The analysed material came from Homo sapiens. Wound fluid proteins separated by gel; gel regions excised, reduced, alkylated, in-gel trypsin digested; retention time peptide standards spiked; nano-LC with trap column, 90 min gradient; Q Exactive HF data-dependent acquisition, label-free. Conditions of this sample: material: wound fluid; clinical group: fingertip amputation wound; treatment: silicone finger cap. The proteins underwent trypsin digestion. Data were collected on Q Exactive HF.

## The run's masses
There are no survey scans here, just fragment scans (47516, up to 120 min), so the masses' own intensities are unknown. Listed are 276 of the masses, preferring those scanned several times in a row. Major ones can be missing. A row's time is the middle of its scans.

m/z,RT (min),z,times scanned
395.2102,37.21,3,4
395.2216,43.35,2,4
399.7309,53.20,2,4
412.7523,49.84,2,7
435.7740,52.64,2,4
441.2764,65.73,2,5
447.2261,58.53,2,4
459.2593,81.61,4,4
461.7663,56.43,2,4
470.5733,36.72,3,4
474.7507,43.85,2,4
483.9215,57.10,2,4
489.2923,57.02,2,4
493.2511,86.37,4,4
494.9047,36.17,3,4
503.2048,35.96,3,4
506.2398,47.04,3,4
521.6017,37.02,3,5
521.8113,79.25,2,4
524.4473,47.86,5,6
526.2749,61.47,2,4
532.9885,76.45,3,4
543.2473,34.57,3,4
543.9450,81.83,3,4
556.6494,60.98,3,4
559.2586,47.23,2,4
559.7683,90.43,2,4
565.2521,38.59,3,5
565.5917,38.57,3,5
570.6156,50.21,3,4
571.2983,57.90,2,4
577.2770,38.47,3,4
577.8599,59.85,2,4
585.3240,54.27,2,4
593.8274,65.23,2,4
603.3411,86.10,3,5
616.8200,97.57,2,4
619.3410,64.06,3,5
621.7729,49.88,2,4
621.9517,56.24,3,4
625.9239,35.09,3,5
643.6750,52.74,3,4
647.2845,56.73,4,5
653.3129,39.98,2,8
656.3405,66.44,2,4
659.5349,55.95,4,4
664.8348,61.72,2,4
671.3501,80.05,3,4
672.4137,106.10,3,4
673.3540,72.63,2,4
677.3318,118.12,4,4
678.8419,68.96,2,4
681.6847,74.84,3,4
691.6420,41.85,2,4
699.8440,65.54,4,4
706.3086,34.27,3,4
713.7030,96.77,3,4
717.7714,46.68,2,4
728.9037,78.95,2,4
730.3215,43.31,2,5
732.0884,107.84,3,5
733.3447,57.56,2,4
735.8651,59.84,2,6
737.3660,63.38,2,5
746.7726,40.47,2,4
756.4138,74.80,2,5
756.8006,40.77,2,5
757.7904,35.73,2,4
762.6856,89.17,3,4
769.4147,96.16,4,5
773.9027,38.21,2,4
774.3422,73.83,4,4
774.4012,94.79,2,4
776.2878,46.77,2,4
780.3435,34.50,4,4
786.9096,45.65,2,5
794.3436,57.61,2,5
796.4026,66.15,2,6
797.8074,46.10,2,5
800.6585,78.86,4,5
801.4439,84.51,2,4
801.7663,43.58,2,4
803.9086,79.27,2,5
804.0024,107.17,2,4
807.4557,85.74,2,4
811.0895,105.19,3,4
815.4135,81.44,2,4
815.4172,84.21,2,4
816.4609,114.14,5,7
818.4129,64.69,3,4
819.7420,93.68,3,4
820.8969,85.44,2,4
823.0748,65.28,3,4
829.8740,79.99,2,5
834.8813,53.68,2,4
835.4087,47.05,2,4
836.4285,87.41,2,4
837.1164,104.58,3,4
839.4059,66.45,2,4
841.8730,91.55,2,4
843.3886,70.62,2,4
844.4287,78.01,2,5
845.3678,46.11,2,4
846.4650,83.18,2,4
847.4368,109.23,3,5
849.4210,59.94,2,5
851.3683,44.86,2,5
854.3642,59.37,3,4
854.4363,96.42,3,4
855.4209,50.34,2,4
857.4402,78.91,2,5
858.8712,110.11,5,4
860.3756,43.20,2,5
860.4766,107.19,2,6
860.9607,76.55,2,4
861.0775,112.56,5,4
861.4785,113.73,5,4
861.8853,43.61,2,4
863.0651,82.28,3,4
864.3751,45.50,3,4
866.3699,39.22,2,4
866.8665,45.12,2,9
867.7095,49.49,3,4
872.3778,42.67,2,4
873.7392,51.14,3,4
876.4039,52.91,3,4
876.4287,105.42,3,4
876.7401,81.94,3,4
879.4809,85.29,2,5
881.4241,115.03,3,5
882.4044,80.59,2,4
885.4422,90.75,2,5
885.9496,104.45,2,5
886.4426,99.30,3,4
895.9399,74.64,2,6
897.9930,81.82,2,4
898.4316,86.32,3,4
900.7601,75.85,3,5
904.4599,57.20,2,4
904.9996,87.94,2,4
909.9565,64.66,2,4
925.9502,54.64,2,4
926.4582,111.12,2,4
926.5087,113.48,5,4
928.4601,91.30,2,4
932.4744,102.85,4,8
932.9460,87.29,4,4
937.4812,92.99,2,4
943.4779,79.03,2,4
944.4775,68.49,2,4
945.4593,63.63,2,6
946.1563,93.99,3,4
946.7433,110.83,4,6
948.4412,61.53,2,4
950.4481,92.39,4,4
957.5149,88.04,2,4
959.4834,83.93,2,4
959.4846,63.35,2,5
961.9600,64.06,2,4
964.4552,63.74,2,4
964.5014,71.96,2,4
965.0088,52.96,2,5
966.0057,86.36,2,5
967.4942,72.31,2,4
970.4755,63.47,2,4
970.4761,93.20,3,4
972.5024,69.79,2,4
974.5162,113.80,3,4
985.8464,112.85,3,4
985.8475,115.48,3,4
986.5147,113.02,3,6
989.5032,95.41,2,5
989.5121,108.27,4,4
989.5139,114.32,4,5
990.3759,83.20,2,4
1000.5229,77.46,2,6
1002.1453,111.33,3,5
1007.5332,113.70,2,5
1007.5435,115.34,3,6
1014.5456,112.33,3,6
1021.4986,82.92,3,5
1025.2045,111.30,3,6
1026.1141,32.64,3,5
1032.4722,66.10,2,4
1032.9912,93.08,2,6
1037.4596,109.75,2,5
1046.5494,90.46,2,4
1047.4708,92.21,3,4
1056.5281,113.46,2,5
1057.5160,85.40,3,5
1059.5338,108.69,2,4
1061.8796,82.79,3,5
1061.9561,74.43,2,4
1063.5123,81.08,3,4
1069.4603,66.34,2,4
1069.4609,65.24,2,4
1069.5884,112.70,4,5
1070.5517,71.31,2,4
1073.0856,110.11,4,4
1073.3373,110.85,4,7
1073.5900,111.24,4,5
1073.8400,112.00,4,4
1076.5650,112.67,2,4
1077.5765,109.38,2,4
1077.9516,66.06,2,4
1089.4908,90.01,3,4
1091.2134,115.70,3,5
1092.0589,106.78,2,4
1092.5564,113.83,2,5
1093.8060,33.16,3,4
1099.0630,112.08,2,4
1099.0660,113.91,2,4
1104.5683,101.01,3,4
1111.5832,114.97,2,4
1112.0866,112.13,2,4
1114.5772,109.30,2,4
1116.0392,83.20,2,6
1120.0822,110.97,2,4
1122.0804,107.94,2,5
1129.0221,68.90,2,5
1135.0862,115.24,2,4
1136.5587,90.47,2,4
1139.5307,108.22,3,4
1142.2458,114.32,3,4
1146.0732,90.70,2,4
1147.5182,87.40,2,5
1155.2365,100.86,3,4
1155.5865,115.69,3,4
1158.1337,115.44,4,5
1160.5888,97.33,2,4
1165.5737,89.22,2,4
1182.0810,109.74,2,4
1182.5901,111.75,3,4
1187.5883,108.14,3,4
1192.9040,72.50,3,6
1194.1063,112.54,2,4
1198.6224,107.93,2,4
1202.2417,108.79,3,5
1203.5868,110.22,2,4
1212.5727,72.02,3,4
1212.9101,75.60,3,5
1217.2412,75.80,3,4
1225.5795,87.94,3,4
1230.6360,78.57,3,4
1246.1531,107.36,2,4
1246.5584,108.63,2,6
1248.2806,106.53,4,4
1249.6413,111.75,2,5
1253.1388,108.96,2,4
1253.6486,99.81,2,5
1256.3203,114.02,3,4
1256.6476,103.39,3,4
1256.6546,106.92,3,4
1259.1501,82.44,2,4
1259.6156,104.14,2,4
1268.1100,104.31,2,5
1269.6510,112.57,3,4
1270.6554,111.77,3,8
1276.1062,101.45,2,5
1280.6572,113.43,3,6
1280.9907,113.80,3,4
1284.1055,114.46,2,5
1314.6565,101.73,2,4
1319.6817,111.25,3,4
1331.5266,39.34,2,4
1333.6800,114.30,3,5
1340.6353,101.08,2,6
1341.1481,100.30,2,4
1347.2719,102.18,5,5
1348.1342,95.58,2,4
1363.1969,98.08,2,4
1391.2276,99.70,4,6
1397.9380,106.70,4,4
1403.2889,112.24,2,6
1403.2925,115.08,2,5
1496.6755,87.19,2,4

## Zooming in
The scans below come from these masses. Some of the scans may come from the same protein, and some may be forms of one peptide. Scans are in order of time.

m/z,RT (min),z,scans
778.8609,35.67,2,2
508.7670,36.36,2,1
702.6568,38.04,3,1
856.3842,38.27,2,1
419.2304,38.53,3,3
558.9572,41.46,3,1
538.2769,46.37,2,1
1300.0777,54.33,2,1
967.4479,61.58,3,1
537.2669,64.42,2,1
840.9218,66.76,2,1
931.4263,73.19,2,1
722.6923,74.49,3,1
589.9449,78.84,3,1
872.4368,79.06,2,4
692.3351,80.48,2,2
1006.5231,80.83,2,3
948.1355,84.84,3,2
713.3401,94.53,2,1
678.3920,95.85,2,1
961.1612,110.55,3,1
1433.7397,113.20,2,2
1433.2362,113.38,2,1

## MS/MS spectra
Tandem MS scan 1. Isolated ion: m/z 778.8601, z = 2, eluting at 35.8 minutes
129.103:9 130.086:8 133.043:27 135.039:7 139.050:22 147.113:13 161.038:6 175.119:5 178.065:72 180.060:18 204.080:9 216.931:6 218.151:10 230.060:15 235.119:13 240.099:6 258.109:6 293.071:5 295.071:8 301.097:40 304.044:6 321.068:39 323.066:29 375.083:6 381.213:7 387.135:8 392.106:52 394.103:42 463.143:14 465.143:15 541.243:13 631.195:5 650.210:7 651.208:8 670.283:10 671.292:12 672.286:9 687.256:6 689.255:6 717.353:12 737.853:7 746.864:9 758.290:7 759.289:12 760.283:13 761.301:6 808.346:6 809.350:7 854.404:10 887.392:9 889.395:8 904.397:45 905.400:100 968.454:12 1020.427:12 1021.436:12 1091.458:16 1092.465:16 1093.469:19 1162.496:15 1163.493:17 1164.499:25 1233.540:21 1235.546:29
Assigned peaks: y1 +R 175.119, y6 717.353, y7 +H 854.404, y8 +N 968.454, b2 +EQ 258.109, b2-H2O 240.099, b3-H2O 387.135, prec-CH4SO^2 746.864
Call: EQM(ox)ALNHGEEQVR (prob. 0.90)

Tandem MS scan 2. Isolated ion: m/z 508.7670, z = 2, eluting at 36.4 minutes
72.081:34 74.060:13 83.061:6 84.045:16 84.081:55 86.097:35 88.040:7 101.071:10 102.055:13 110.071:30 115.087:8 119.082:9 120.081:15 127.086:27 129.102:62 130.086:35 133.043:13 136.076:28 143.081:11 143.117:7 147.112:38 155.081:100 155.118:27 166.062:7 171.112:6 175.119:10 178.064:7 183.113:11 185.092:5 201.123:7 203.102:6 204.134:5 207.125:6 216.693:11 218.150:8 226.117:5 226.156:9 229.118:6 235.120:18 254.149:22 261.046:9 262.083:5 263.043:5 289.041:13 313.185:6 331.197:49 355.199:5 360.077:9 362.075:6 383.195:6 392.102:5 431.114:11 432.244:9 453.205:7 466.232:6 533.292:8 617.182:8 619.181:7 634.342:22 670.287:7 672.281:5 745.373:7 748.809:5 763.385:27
Assigned peaks: y1 +K 147.112, y3 +PS 331.197, y4 +T 432.244, y5 +T 533.292, y6 +T 634.342, y7 +E 763.385, b2 +(+26)-AG 155.081, b3 +V 254.149, b4 +E 383.195, y1-H2O 129.102, y1-NH3 130.086, y3-H2O 313.185, y7-H2O 745.373, b5-H2O 466.232, a2 127.086, a3 226.156, a4 355.199, internal-PS 185.092, internal-VE-CO 201.123, internal-TT 203.102, internal-VE 229.118, Imm-V 72.081, Imm-T 74.060, Imm-E-H2O 84.045, Imm-K-NH3 84.081, Imm-E 102.055
Call: (+26)-AGVETTTPSK (prob. 0.90)

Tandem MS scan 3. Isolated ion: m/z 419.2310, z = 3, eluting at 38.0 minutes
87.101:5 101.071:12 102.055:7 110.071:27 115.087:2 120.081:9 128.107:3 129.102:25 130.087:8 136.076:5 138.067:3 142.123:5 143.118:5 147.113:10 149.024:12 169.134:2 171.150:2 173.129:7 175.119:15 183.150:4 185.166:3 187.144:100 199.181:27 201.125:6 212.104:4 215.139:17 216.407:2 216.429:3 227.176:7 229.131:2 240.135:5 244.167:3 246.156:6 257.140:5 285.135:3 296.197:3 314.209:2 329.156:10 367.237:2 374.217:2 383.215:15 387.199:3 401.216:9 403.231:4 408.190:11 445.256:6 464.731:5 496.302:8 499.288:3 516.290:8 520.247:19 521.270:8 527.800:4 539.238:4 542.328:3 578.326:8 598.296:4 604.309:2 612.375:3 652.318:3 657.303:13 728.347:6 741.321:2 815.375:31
Assigned peaks: y1 +R 175.119, y5 520.247, y6 +H 657.303, y6^2 329.156, y7 +A 728.347, y8 +S 815.375, y8^2 408.190, y9^2 +I 464.731, y10^2 +L 521.270, b2 +TI 215.139, b9-H2O^2 445.256, a2 187.144, internal-IL-CO 199.181, internal-IL 227.176, internal-LIS-H2O 296.197, internal-LIS 314.209, Imm-H 110.071
Call: TILISAHGNSSR (prob. 0.99)

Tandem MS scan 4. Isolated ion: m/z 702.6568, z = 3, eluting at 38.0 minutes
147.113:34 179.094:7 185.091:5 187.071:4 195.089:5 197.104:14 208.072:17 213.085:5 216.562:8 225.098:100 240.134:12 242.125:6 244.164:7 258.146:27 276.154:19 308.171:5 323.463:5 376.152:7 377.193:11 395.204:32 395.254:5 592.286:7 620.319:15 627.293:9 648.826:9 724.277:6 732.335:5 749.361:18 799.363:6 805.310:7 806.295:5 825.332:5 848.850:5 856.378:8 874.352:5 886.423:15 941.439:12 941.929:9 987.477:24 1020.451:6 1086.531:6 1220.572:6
Assigned peaks: y1 +K 147.113, y2 +E 276.154, y6 620.319, y7 +E 749.361, y8 +H 886.423, y9 +T 987.477, y10 +V 1086.531, y15^2 856.378, y16^2 +R(me) 941.439, b2 +SH 225.098, b6 732.335, b8 +C(cam)Q 1020.451, y2-H2O 258.146, b5-H2O 627.293, b7-H2O 874.352, a2 197.104, internal-EG 187.071
Call: SHR(me)SYSC(cam)QVTHEGSTVEK (prob. 0.85)

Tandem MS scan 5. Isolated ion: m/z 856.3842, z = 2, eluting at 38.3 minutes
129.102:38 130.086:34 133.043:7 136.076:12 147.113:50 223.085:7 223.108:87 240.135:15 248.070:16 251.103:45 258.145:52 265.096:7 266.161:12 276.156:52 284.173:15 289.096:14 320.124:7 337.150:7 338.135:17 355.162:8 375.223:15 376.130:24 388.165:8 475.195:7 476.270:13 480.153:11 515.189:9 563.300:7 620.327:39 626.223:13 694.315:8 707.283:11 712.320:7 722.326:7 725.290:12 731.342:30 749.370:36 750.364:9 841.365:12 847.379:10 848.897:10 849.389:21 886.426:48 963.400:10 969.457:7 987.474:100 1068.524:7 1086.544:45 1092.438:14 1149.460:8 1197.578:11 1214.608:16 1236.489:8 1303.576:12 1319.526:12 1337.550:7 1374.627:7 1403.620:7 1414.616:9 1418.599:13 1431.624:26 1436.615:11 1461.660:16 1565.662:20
Compared with scan 4, the neutral mass is about 394.19 Da lighter. The peaks in common include scan 4's y1, y2, y6, y7, y8, y9 and y10. Shifted by that mass: that scan's b6 to 338.135 (b3 here).
Assigned peaks: y1 +K 147.113, y2 +E 276.156, y3 +V 375.223, y4 +T 476.270, y5 +S 563.300, y6 +G 620.327, y7 +E 749.370, y8 +H 886.426, y9 +T 987.474, y10 +V 1086.544, y11 +Q 1214.608, y12 +C(cam) 1374.627, y13 +S 1461.660, y13^2 731.342, b2 +SY 251.103, b3 +S 338.135, b5 +C(cam)Q 626.223, b6 +V 725.290, b8 +TH 963.400, b9 +E 1092.438, b10 +G 1149.460, b11 +S 1236.489, b12 +T 1337.550, b13 +V 1436.615, b14 +E 1565.662, y1-H2O 129.102, y1-NH3 130.086, y2-H2O 258.145, y9-H2O 969.457, y10-H2O 1068.524, y11-NH3 1197.578, y13-H2O^2 722.326, b3-H2O 320.124, b4-H2O 480.153, b6-H2O 707.283, b12-H2O 1319.526, b13-H2O 1418.599, a2 223.108, prec-H2O^2 847.379, internal-SC(cam) 248.070, internal-C(cam)Q 289.096, internal-SC(cam)Q 376.130, internal-C(cam)QV 388.165, internal-SC(cam)QV 475.195, Imm-C(cam) 133.043, Imm-Y 136.076
Call: SYSC(cam)QVTHEGSTVEK (prob. 0.99)

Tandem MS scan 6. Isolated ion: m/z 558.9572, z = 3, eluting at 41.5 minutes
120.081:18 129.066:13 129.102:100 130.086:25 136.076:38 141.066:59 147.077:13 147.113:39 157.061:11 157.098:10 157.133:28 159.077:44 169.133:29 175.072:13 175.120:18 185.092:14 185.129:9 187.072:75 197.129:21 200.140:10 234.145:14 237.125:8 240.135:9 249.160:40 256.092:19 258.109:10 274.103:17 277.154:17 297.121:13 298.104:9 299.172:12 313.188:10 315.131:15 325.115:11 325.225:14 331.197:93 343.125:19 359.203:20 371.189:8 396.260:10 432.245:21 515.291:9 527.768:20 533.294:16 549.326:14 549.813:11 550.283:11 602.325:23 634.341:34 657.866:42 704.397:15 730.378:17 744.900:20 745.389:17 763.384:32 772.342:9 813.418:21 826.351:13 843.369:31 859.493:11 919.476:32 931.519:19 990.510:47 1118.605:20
Compared with scan 2, this peptide measures about 658.33 Da heavier. The peaks in common include scan 2's y1, y3, y4, y5, y6 and y7. Shifted by that mass: that scan's b2 to 813.418 (b9 here).
Assigned peaks: y1 +K 147.113, y2 +S 234.145, y3 +P 331.197, y4 +T 432.245, y5 +T 533.294, y6 +T 634.341, y7 +E 763.384, y9 +GV 919.476, y10 +A 990.510, y11 +K 1118.605, y13^2 +PV 657.866, y15^2 +SS 744.900, b2 +AD 187.072, b3 +S 274.103, b9 813.418, y1-H2O 129.102, y1-NH3 130.086, y3-H2O 313.188, y3-H2O^2 157.098, b3-H2O 256.092, b4-H2O 343.125, a2 159.077, internal-AG 129.066, internal-SS-CO 147.077, internal-SS-H2O 157.061, internal-PV-CO 169.133, internal-SS 175.072, internal-SP 185.092, internal-PV 197.129, internal-KA 200.140, internal-PVK 325.225, internal-PVKA 396.260
Call: ADSSPVKAGVETTTPSK (prob. 0.99)

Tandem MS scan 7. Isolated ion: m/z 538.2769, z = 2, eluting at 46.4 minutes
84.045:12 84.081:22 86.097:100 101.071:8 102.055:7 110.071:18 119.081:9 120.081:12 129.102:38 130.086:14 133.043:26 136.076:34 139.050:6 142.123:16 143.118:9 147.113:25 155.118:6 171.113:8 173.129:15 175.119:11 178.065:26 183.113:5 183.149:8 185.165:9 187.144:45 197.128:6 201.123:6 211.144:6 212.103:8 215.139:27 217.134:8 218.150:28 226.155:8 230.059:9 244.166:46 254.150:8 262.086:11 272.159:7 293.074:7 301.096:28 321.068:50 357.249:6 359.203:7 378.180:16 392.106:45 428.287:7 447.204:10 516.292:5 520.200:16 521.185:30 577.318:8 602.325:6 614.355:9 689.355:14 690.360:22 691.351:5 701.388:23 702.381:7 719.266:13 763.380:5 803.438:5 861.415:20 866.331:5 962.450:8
Assigned peaks: y1 +K 147.113, y2 +P 244.166, y3 +L 357.249, y4 +A 428.287, y6 +GE 614.355, y7 +S 701.388, y8 +C(cam) 861.415, b2 +IT 215.139, y1-H2O 129.102, y1-NH3 130.086, y2-H2O 226.155, b2-H2O 197.128, a2 187.144, Imm-E-H2O 84.045, Imm-K-NH3 84.081, Imm-L/I 86.097, Imm-E 102.055, Imm-C(cam) 133.043
Call: ITC(cam)SGEALPK (prob. 0.99)

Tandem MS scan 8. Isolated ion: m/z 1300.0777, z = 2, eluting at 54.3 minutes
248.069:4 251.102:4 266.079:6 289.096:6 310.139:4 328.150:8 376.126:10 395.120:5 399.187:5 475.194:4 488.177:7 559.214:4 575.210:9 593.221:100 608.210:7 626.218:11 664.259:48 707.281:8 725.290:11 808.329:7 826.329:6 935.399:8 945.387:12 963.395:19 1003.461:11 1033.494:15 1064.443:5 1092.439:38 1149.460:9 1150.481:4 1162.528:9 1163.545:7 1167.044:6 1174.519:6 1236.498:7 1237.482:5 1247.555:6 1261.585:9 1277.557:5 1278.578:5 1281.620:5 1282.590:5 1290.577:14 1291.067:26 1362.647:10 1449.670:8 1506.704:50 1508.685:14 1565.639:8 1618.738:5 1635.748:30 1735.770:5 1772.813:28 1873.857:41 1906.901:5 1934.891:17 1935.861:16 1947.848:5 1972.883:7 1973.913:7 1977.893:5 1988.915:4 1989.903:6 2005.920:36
Compared with scan 5, the neutral mass is about 887.39 Da heavier. Recurring here: scan 5's b2, b5, b6, b8, b9, b10, b11 and b14. Moved by the same mass: scan 5's y2 to 1163.545 (y10 here), y10 to 1973.913 (y18 here).
Assigned peaks: y2 +C(cam)S 266.079, y3 +E 395.120, y5 +PT 593.221, y6 +A 664.259, y10 1163.545, y18 1973.913, b2 +SY 251.102, b5 +SC(cam)Q 626.218, b6 +V 725.290, b7 +T 826.329, b8 +H 963.395, b9 +E 1092.439, b10 +G 1149.460, b11 +S 1236.498, b14 +TVE 1565.639, b15 +K(ac) 1735.770, b17 +TV 1935.861, b22^2 1247.555, y2-H2O 248.069, y5-H2O 575.210, y15-H2O 1618.738, b5-H2O 608.210, b6-H2O 707.281, b7-H2O 808.329, b8-H2O 945.387, b18-H2O 1988.915, b18-NH3 1989.903, a3 310.139, a8 935.399, a9 1064.443, prec-H2O^2 1291.067, internal-C(cam)Q 289.096, internal-PTE 328.150, internal-SC(cam)Q 376.126, internal-APTE 399.187, internal-SC(cam)QV 475.194, internal-PTEC(cam) 488.177
Call: SYSC(cam)QVTHEGSTVEK(ac)TVAPTEC(cam)S (prob. 0.90)

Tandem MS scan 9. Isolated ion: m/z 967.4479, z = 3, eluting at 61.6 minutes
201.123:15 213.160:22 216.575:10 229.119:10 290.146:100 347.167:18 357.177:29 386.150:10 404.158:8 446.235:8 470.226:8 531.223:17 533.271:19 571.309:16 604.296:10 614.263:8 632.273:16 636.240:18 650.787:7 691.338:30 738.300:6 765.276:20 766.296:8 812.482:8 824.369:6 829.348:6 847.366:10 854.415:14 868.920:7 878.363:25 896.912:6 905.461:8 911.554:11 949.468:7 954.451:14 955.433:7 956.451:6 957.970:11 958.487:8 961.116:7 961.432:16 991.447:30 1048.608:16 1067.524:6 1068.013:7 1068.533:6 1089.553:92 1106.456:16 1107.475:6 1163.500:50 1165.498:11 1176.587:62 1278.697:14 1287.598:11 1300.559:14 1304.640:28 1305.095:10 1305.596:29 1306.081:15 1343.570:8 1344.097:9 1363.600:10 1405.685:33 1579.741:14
Assigned peaks: y2 +DR 290.146, y5 +C(cam)AD 636.240, y6 +E 765.276, y7 +L 878.363, y8 +L 991.447, y9 +D 1106.456, y10 +G 1163.500, y11 +H 1300.559, y11^2 650.787, b2 +LV 213.160, b16^2 955.433, b18^2 +LL 1068.533, b22^2 1306.081, b23^2 +D 1363.600, prec-H2O^3 961.432
Call: LVTDLTKVH(ox)KEC(cam)C(cam)HGDLLEC(cam)ADDR (prob. 0.35)

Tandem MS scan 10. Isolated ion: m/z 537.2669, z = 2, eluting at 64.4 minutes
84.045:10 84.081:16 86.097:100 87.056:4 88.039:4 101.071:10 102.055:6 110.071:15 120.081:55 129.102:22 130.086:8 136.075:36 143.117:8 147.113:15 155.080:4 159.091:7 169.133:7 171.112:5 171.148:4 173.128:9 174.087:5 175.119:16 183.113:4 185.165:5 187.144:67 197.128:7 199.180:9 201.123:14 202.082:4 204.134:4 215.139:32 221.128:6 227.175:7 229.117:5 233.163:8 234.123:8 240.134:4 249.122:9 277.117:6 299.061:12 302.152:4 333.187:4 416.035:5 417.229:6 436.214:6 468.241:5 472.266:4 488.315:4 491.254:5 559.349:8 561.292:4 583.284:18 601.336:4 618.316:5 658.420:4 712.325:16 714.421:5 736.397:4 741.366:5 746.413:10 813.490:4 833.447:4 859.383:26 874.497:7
Assigned peaks: y1 +R 175.119, y4 +SSS 436.214, y5 +F 583.284, y6 +E 712.325, y7 +F 859.383, b2 +TL 215.139, b4 +FE 491.254, b2-H2O 197.128, a2 187.144, internal-FE-CO 249.122, internal-FE 277.117, Imm-E-H2O 84.045, Imm-L/I 86.097, Imm-E 102.055, Imm-F 120.081
Call: TLFEFSSSR (prob. 0.99)

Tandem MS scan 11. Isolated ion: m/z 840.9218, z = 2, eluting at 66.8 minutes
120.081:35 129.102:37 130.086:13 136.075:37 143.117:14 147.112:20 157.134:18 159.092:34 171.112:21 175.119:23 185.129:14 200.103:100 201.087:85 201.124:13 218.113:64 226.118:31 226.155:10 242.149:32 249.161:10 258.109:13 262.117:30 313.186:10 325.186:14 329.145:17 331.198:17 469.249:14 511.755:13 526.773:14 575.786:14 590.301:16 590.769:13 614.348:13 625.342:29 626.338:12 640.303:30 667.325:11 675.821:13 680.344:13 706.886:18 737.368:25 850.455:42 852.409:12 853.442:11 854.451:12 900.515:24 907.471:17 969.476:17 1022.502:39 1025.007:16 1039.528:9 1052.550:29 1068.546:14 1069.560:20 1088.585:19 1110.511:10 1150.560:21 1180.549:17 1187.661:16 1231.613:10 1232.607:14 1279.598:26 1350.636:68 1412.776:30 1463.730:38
Assigned peaks: y2 +QA 218.113, y3 +I 331.198, b2 +AV 171.112, b4 +GP 325.186, b6 +HQ 590.301, b7 +F 737.368, b8 +L 850.455, b9 +G 907.471, b10 +D 1022.502, b10^2 511.755, b11 +Q 1150.560, b11^2 575.786, b12 +E 1279.598, b12^2 640.303, b13 +A 1350.636, b13^2 675.821, b14 +I 1463.730, y2-H2O 200.103, y2-NH3 201.087, y3-H2O 313.186, a2 143.117, internal-AI-CO 157.134, internal-AI 185.129, internal-IQ 242.149, internal-QE 258.109, internal-QEA 329.145, Imm-F 120.081
Call: AVGPHQFLGDQEAIQA (prob. 0.99)

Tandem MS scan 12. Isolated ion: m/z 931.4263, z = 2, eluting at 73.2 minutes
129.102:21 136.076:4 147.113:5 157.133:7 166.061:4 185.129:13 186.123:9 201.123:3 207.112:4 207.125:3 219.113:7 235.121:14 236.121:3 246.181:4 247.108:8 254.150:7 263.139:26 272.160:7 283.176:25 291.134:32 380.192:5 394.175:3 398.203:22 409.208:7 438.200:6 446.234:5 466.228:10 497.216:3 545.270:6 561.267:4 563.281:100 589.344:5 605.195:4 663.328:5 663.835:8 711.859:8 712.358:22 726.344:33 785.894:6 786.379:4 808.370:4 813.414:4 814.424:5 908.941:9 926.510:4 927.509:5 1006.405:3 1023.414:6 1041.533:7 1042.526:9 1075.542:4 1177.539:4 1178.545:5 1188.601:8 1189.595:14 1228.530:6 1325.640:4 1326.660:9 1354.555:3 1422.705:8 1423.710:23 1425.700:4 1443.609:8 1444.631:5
Assigned peaks: y3 +KDF 409.208, y4 +G 466.228, y5 +P 563.281, y6 +Y 726.344, y10 1228.530, y12 +SQ 1443.609, b2 +IA 185.129, b3 +S 272.160, b9 1023.414, y5-H2O 545.270, b3-H2O 254.150, a2 157.133, internal-PGK 283.176, internal-PGKD 398.203, Imm-Y 136.076
Call: IASFSQNC(cam)DIYPGKDF (prob. 0.99)

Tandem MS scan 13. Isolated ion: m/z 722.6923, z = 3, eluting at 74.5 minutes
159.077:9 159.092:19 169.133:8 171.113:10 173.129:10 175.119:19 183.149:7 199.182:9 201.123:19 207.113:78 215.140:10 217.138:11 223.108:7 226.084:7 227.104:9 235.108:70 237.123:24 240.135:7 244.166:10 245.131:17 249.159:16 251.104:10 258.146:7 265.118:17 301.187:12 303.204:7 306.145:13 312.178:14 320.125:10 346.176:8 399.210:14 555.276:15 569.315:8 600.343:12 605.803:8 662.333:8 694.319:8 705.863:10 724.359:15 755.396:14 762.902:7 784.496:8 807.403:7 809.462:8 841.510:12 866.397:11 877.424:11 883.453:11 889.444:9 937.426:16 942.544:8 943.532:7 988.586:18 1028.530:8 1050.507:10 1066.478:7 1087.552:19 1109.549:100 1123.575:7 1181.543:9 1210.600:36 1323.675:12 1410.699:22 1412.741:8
Assigned peaks: y1 +R 175.119, y2 +H 312.178, y3 +S 399.210, y4 +K(ac) 569.315, y5 +W 755.396, y6 +Q 883.453, y8 +PE 1109.549, y8^2 555.276, y9 +T 1210.600, y9^2 605.803, y10 +L 1323.675, y11 +S 1410.699, y11^2 705.863, b2 +YA 235.108, b3 +A 306.145, a2 207.113, internal-AS 159.077, internal-LS-CO 173.129, internal-LS 201.123, internal-LT 215.140, internal-SY-CO 223.108, internal-PE 227.104, internal-K(ac)S-H2O 240.135, internal-SY 251.104, internal-K(ac)S 258.146, Imm-W 159.092
Call: YAASSYLSLTPEQWK(ac)SHR (prob. 0.90)

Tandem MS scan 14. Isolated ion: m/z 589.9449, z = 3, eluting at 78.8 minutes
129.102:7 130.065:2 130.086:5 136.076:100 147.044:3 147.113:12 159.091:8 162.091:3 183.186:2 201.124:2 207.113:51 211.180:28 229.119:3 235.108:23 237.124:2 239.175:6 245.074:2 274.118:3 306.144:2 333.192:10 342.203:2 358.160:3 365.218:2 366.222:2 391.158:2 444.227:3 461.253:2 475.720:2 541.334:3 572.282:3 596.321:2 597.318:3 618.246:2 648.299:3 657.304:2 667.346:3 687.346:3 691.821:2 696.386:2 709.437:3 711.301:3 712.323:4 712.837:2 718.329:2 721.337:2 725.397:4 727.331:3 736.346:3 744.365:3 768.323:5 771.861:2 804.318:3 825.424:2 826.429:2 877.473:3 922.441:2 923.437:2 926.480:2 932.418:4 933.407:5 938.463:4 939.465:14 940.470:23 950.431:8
Assigned peaks: y1 +K 147.113, y2 +W 333.192, y3 +Q 461.253, y5 +PE(al) 711.301, b2 +YA 235.108, b3 +A 306.144, y1-H2O 129.102, y1-NH3 130.086, y3-NH3 444.227, b9-H2O 938.463, a2 207.113, internal-LS 201.124, Imm-Y 136.076, Imm-W 159.091
Call: YAASSYLSLTPEQWK with an aluminium ion in place of three protons (+23.958 Da); the site is not settled (prob. 0.40)

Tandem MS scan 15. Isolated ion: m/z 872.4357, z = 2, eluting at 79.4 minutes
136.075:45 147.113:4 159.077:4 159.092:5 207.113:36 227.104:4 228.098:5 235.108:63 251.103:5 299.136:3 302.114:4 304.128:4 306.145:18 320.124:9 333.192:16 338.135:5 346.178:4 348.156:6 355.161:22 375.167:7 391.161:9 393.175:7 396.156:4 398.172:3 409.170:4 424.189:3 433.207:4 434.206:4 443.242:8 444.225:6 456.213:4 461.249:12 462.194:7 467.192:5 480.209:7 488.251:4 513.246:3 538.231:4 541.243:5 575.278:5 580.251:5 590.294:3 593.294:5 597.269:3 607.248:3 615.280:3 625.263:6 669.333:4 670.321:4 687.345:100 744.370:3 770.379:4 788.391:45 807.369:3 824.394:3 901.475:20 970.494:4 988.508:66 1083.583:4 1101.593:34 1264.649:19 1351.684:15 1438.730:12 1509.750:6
Compared with scan 13, the neutral mass is about 422.20 Da lighter. The peaks in common include that scan's b2 and b3. Shifted by that mass: that scan's y4 to 147.113 (y1 here), y5 to 333.192 (y2 here), y6 to 461.249 (y3 here), y8 to 687.345 (y5 here), y9 to 788.391 (y6 here).
Assigned peaks: y1 +K 147.113, y2 +W 333.192, y3 +Q 461.249, y4 +E 590.294, y5 +P 687.345, y6 +T 788.391, y7 +L 901.475, y8 +S 988.508, y9 +L 1101.593, y10 +Y 1264.649, y11 +S 1351.684, y12 +S 1438.730, y13 +A 1509.750, b2 +YA 235.108, b3 +A 306.145, b4 +S 393.175, b5 +S 480.209, y3-H2O 443.242, y3-NH3 444.225, y5-H2O 669.333, y5-NH3 670.321, y6-H2O 770.379, y8-H2O 970.494, y9-H2O 1083.583, b4-H2O 375.167, b5-H2O 462.194, b6-H2O 625.263, a2 207.113, internal-AS 159.077, internal-PE 227.104, internal-SY 251.103, internal-SSY-H2O 320.124, internal-SSY 338.135, internal-PEQ 355.161, internal-ASSY 409.170, internal-PEQW 541.243, Imm-Y 136.075, Imm-W 159.092
Call: YAASSYLSLTPEQWK (prob. 0.99)

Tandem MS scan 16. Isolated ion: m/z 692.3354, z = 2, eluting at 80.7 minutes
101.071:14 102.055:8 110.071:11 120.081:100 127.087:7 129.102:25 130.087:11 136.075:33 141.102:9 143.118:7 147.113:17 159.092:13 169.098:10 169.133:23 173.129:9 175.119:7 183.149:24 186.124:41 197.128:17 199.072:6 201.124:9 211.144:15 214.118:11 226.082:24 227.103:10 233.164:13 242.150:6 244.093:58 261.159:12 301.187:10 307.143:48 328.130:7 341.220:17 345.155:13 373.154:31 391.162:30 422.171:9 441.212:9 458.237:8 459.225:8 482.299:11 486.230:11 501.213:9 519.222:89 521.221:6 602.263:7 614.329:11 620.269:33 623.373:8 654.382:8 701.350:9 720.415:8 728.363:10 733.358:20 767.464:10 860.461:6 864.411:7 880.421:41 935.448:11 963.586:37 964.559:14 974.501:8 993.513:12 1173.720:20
Assigned peaks: y1 +K 147.113, y2 +C(cam) 307.143, y3 +D 422.171, y4 +P 519.222, y5 +T 620.269, y6 +L 733.358, y7 +F 880.421, y8 +L 993.513, b2 +EN 244.093, b3 +F 391.162, y1-H2O 129.102, y1-NH3 130.087, y4-H2O 501.213, y5-H2O 602.263, b2-H2O 226.082, b3-H2O 373.154, b4-H2O 486.230, a1 102.055, internal-FL-CO 233.164, internal-FL 261.159, Imm-F 120.081
Call: ENFLFLTPDC(cam)K (prob. 0.99)

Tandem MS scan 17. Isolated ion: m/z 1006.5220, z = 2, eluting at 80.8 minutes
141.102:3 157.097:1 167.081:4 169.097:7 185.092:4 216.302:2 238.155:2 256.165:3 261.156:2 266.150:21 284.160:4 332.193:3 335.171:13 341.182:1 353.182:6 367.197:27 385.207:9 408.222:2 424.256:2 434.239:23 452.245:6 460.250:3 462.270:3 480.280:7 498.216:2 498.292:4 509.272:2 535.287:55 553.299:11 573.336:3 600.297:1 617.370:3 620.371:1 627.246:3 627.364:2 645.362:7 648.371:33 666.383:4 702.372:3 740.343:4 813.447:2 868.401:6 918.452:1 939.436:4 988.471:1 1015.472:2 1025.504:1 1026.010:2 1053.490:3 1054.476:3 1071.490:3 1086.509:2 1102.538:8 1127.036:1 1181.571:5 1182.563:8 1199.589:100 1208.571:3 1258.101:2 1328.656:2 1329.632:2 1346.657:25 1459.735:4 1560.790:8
Assigned peaks: y2 +NK 261.156, y3 +A 332.193, y4 +Q 460.250, y5 +L 573.336, y6 +E 702.372, y8 +SE 918.452, y10 +PS 1102.538, y11 +P 1199.589, y11^2 600.297, y12 +F 1346.657, y13 +L 1459.735, y14 +T 1560.790, b2 +(+26)-AA 169.097, b3 +P 266.150, b4 +S 353.182, b5 +V 452.245, b6 +T 553.299, b7 +L 666.383, b8 +F 813.447, y11-H2O 1181.571, y11-NH3 1182.563, y12-H2O 1328.656, y12-NH3 1329.632, b4-H2O 335.171, b5-H2O 434.239, b6-H2O 535.287, b7-H2O 648.371, a2 141.102, a3 238.155, a5 424.256, internal-PS-CO 157.097, internal-PS-H2O 167.081, internal-PS 185.092, internal-PSV 284.160, internal-PSVT 385.207, internal-PPSSE 498.216, internal-PSVTL 498.292, internal-PSVTLF 645.362
Call: (+26)-AAPSVTLFPPSSEELQANK (prob. 0.90)

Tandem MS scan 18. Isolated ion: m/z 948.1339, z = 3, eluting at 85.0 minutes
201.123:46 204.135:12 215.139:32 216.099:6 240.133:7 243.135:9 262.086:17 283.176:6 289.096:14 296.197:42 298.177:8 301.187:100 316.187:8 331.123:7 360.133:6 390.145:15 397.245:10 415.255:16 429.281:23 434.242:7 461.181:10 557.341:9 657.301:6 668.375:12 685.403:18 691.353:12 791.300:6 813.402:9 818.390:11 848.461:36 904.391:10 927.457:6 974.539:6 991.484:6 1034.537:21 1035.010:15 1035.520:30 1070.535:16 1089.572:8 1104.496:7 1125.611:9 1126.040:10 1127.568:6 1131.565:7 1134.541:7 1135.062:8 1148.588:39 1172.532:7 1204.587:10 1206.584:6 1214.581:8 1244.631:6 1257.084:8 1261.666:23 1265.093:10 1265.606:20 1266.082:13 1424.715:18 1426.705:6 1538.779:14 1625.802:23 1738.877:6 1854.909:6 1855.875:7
Assigned peaks: y2 +GK 204.135, y3 +P 301.187, y4 +K 429.281, y5 +Q 557.341, y6 +Q 685.403, y7 +Y 848.461, y8 +W 1034.537, y9 +N 1148.588, y10 +L 1261.666, y11 +Y 1424.715, y12 +N 1538.779, y13 +S 1625.802, y13^2 813.402, y14 +I 1738.877, y15^2 +D 927.457, y16^2 +Q 991.484, y17^2 +S 1035.010, y18^2 +A 1070.535, y19^2 +Q 1134.541, y20^2 +C(cam) 1214.581, y21^2 +T 1265.093, b2 +VT 201.123, b4 +IT 415.255, b10 1104.496, y3-H2O 283.176, y6-NH3 668.375, y9-NH3 1131.565, y10-NH3 1244.631, y19-NH3^2 1126.040, b3-H2O 296.197, b4-H2O 397.245, internal-TI 215.139, internal-SQ 216.099, internal-TC(cam) 262.086, internal-C(cam)Q 289.096, internal-TIT-H2O 298.177, internal-TIT 316.187, internal-SQD 331.123, internal-C(cam)QA 360.133, internal-TC(cam)Q 390.145, internal-TC(cam)QA 461.181, y17^2 13C 1035.520, y21^2 13C 1265.606
Call: VTITC(cam)QASQDISNYLNWYQQKPGK (prob. 0.99)

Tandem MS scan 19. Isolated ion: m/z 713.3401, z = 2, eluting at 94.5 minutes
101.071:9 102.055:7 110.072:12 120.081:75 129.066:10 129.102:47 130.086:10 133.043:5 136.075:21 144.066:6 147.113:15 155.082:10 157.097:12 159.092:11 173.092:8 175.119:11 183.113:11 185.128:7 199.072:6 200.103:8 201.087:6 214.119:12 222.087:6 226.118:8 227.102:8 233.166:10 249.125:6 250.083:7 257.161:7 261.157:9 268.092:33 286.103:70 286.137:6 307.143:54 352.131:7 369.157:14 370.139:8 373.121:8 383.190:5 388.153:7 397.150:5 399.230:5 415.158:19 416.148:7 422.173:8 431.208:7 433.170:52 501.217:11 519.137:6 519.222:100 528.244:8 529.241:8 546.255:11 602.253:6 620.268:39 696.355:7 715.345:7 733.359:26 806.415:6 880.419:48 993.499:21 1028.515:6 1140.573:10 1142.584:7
Relative to scan 16, this peptide measures about 42.01 Da heavier. Recurring here: scan 16's y1, y2, y3, y4, y5, y6, y7 and y8. Shifted by that mass: scan 16's b2 to 286.103, b3 to 433.170.
Assigned peaks: y1 +K 147.113, y2 +C(cam) 307.143, y3 +D 422.173, y4 +P 519.222, y5 +T 620.268, y6 +L 733.359, y7 +F 880.419, y8 +L 993.499, y9 +F 1140.573, b2 +(ac)-EN 286.103, b3 +F 433.170, b4 +L 546.255, b6 +FL 806.415, y1-H2O 129.102, y1-NH3 130.086, y4-H2O 501.217, y5-H2O 602.253, y6-H2O 715.345, b2-H2O 268.092, b3-H2O 415.158, b3-NH3 416.148, b4-H2O 528.244, a1 144.066, Imm-E 102.055, Imm-F 120.081, Imm-C(cam) 133.043
Call: (ac)-ENFLFLTPDC(cam)K (prob. 0.80)

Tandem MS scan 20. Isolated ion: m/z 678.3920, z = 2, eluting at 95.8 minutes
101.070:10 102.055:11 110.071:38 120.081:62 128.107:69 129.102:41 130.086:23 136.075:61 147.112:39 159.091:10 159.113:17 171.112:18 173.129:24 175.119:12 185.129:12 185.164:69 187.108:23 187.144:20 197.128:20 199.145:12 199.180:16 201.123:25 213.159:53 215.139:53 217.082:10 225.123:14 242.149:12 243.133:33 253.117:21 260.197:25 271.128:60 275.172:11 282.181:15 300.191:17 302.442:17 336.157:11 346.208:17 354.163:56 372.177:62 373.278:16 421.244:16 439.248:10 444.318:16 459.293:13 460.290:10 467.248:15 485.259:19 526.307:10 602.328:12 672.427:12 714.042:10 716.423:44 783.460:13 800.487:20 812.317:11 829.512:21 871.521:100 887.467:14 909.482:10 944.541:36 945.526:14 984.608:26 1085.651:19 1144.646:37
Assigned peaks: y1 +K 147.112, y2 +L 260.197, y3 +L 373.278, y4 +A 444.318, y6 +EV 672.427, y7 +Q 800.487, y8 +A 871.521, y9 +L 984.608, y10 +T 1085.651, b2 +(ac)-LD 271.128, b3 +T 372.177, b4 +L 485.259, y1-H2O 129.102, y1-NH3 130.086, y7-NH3 783.460, b2-H2O 253.117, b3-H2O 354.163, b4-H2O 467.248, a1 128.107, a2 243.133, Imm-Q 101.070, Imm-E 102.055
Call: (ac)-LDTLAQEVALLK (prob. 0.85)

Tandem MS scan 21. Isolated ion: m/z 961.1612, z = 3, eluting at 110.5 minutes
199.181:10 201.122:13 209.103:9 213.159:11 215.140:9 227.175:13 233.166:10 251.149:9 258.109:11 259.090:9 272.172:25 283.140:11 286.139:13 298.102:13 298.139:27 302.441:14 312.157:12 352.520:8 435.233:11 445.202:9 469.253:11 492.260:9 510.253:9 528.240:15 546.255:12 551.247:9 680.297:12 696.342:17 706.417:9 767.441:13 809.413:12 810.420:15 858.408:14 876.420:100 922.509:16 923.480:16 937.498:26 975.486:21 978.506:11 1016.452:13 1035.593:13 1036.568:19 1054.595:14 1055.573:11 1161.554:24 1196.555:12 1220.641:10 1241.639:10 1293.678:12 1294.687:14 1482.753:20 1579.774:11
Assigned peaks: y5 680.297, y7 +PV 876.420, y8 +V 975.486, y9 +W 1161.554, b2 +SI 201.122, b6 696.342, b8 +LI 922.509, b9 +L 1035.593, b11 +EE 1293.678, y7-H2O 858.408, b11 13C 1294.687
Call: SIHTAWLILEELGQEWVPVESSW(ox)R (prob. 0.35)

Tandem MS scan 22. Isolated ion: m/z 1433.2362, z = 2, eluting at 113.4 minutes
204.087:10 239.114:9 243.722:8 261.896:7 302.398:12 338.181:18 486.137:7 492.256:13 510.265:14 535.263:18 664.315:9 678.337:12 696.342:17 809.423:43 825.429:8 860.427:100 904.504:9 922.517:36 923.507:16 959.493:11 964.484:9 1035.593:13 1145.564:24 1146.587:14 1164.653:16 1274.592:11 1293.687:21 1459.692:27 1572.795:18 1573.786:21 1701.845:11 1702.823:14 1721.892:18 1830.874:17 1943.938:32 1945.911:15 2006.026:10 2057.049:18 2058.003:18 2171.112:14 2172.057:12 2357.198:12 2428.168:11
Assigned peaks: y4 535.263, y5 +E 664.315, y7 +PV 860.427, y8 +V 959.493, y9 +W 1145.564, y10 +E 1274.592, y12 +GQ 1459.692, y13 +L 1572.795, y14 +E 1701.845, y15 +E 1830.874, y16 +L 1943.938, y17 +I 2057.049, b3 +SIH 338.181, b5 +TA 510.265, b6 +W 696.342, b7 +L 809.423, b8 +I 922.517, b9 +L 1035.593, b10 +E 1164.653, b11 +E 1293.687, b17 2006.026, b5-H2O 492.256, b6-H2O 678.337, b8-H2O 904.504, internal-HT 239.114, y13 13C 1573.786
Call: SIHTAWLILEELGQEWVPVESSWR (prob. 0.99)

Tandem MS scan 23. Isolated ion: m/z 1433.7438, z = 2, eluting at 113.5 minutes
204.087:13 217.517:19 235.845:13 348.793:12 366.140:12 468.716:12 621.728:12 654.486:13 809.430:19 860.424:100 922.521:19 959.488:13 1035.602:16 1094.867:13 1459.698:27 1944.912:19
Assigned peaks: y7 860.424, y8 +V 959.488, y12 1459.698, b7 809.430, b8 +I 922.521, b9 +L 1035.602
Call: SIHTAWLILEELGQEWVPVESSWR with an M+1 precursor (prob. 0.90)

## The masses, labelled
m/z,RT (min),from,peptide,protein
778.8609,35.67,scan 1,EQM(ox)ALNHGEEQVR,BPGM
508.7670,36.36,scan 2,(+26)-AGVETTTPSK,IGLC2 (or a close relative)
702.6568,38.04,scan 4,SHR(me)SYSC(cam)QVTHEGSTVEK,IGLC2 (or a close relative)
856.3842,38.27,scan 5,SYSC(cam)QVTHEGSTVEK,IGLC2 (or a close relative)
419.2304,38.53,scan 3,TILISAHGNSSR,BPGM
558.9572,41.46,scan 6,ADSSPVKAGVETTTPSK,IGLC2 (or a close relative)
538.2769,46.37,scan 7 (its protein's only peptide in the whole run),ITC(cam)SGEALPK,IGLV3-16 (rests on one peptide)
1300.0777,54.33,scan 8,SYSC(cam)QVTHEGSTVEK(ac)TVAPTEC(cam)S,IGLC2 (or a close relative)
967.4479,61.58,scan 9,LVTDLTKVH(ox)KEC(cam)C(cam)HGDLLEC(cam)ADDR (only a guess),"ALB of Bos taurus, a contaminant, if the peptide is right"
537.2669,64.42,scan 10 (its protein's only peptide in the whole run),TLFEFSSSR,COL5A3 (rests on one peptide)
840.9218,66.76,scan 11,AVGPHQFLGDQEAIQA,BPGM
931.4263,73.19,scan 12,IASFSQNC(cam)DIYPGKDF,KNG1
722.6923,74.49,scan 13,YAASSYLSLTPEQWK(ac)SHR,IGLC2 (or a close relative)
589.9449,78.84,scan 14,YAASSYLSLTPEQWK with an aluminium ion in place of three protons (+23.958 Da) (unlocalised) (only a guess),"IGLC2 (or a close relative), if the peptide is right"
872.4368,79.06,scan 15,YAASSYLSLTPEQWK,IGLC2 (or a close relative)
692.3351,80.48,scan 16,ENFLFLTPDC(cam)K,KNG1
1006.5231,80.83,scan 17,(+26)-AAPSVTLFPPSSEELQANK,IGLC2 (or a close relative)
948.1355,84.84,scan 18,VTITC(cam)QASQDISNYLNWYQQKPGK,IGKV1-33
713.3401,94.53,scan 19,(ac)-ENFLFLTPDC(cam)K (uncertain),"KNG1, if the peptide is right"
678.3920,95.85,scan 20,(ac)-LDTLAQEVALLK,CLEC3B
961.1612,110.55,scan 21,SIHTAWLILEELGQEWVPVESSW(ox)R (only a guess),"BPGM, if the peptide is right"
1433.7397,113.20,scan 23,SIHTAWLILEELGQEWVPVESSWR with an M+1 precursor,BPGM
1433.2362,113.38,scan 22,SIHTAWLILEELGQEWVPVESSWR,BPGM

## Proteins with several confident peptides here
- Scans 1, 3, 11, 22 and 23: 4 peptides of Bisphosphoglycerate mutase (BPGM, P07738). These scans cover residues 63-86, 101-113, 182-193 and 228-243 of its 259 residues. Scan 21 may belong here too.
- Scans 2, 4, 5, 6, 8, 13, 15 and 17: 8 peptides of Immunoglobulin lambda constant 2 (IGLC2, P0DOY2). These scans cover residues 5-23, 44-60 and 66-106 of its 106 residues. Each could also come from a close relative. Scan 14 may belong here too.
- Scans 12 and 16: 2 peptides of Kininogen-1 (KNG1, P01042). These scans cover residues 209-219 and 241-256 of its 644 residues. Scan 19 may belong here too.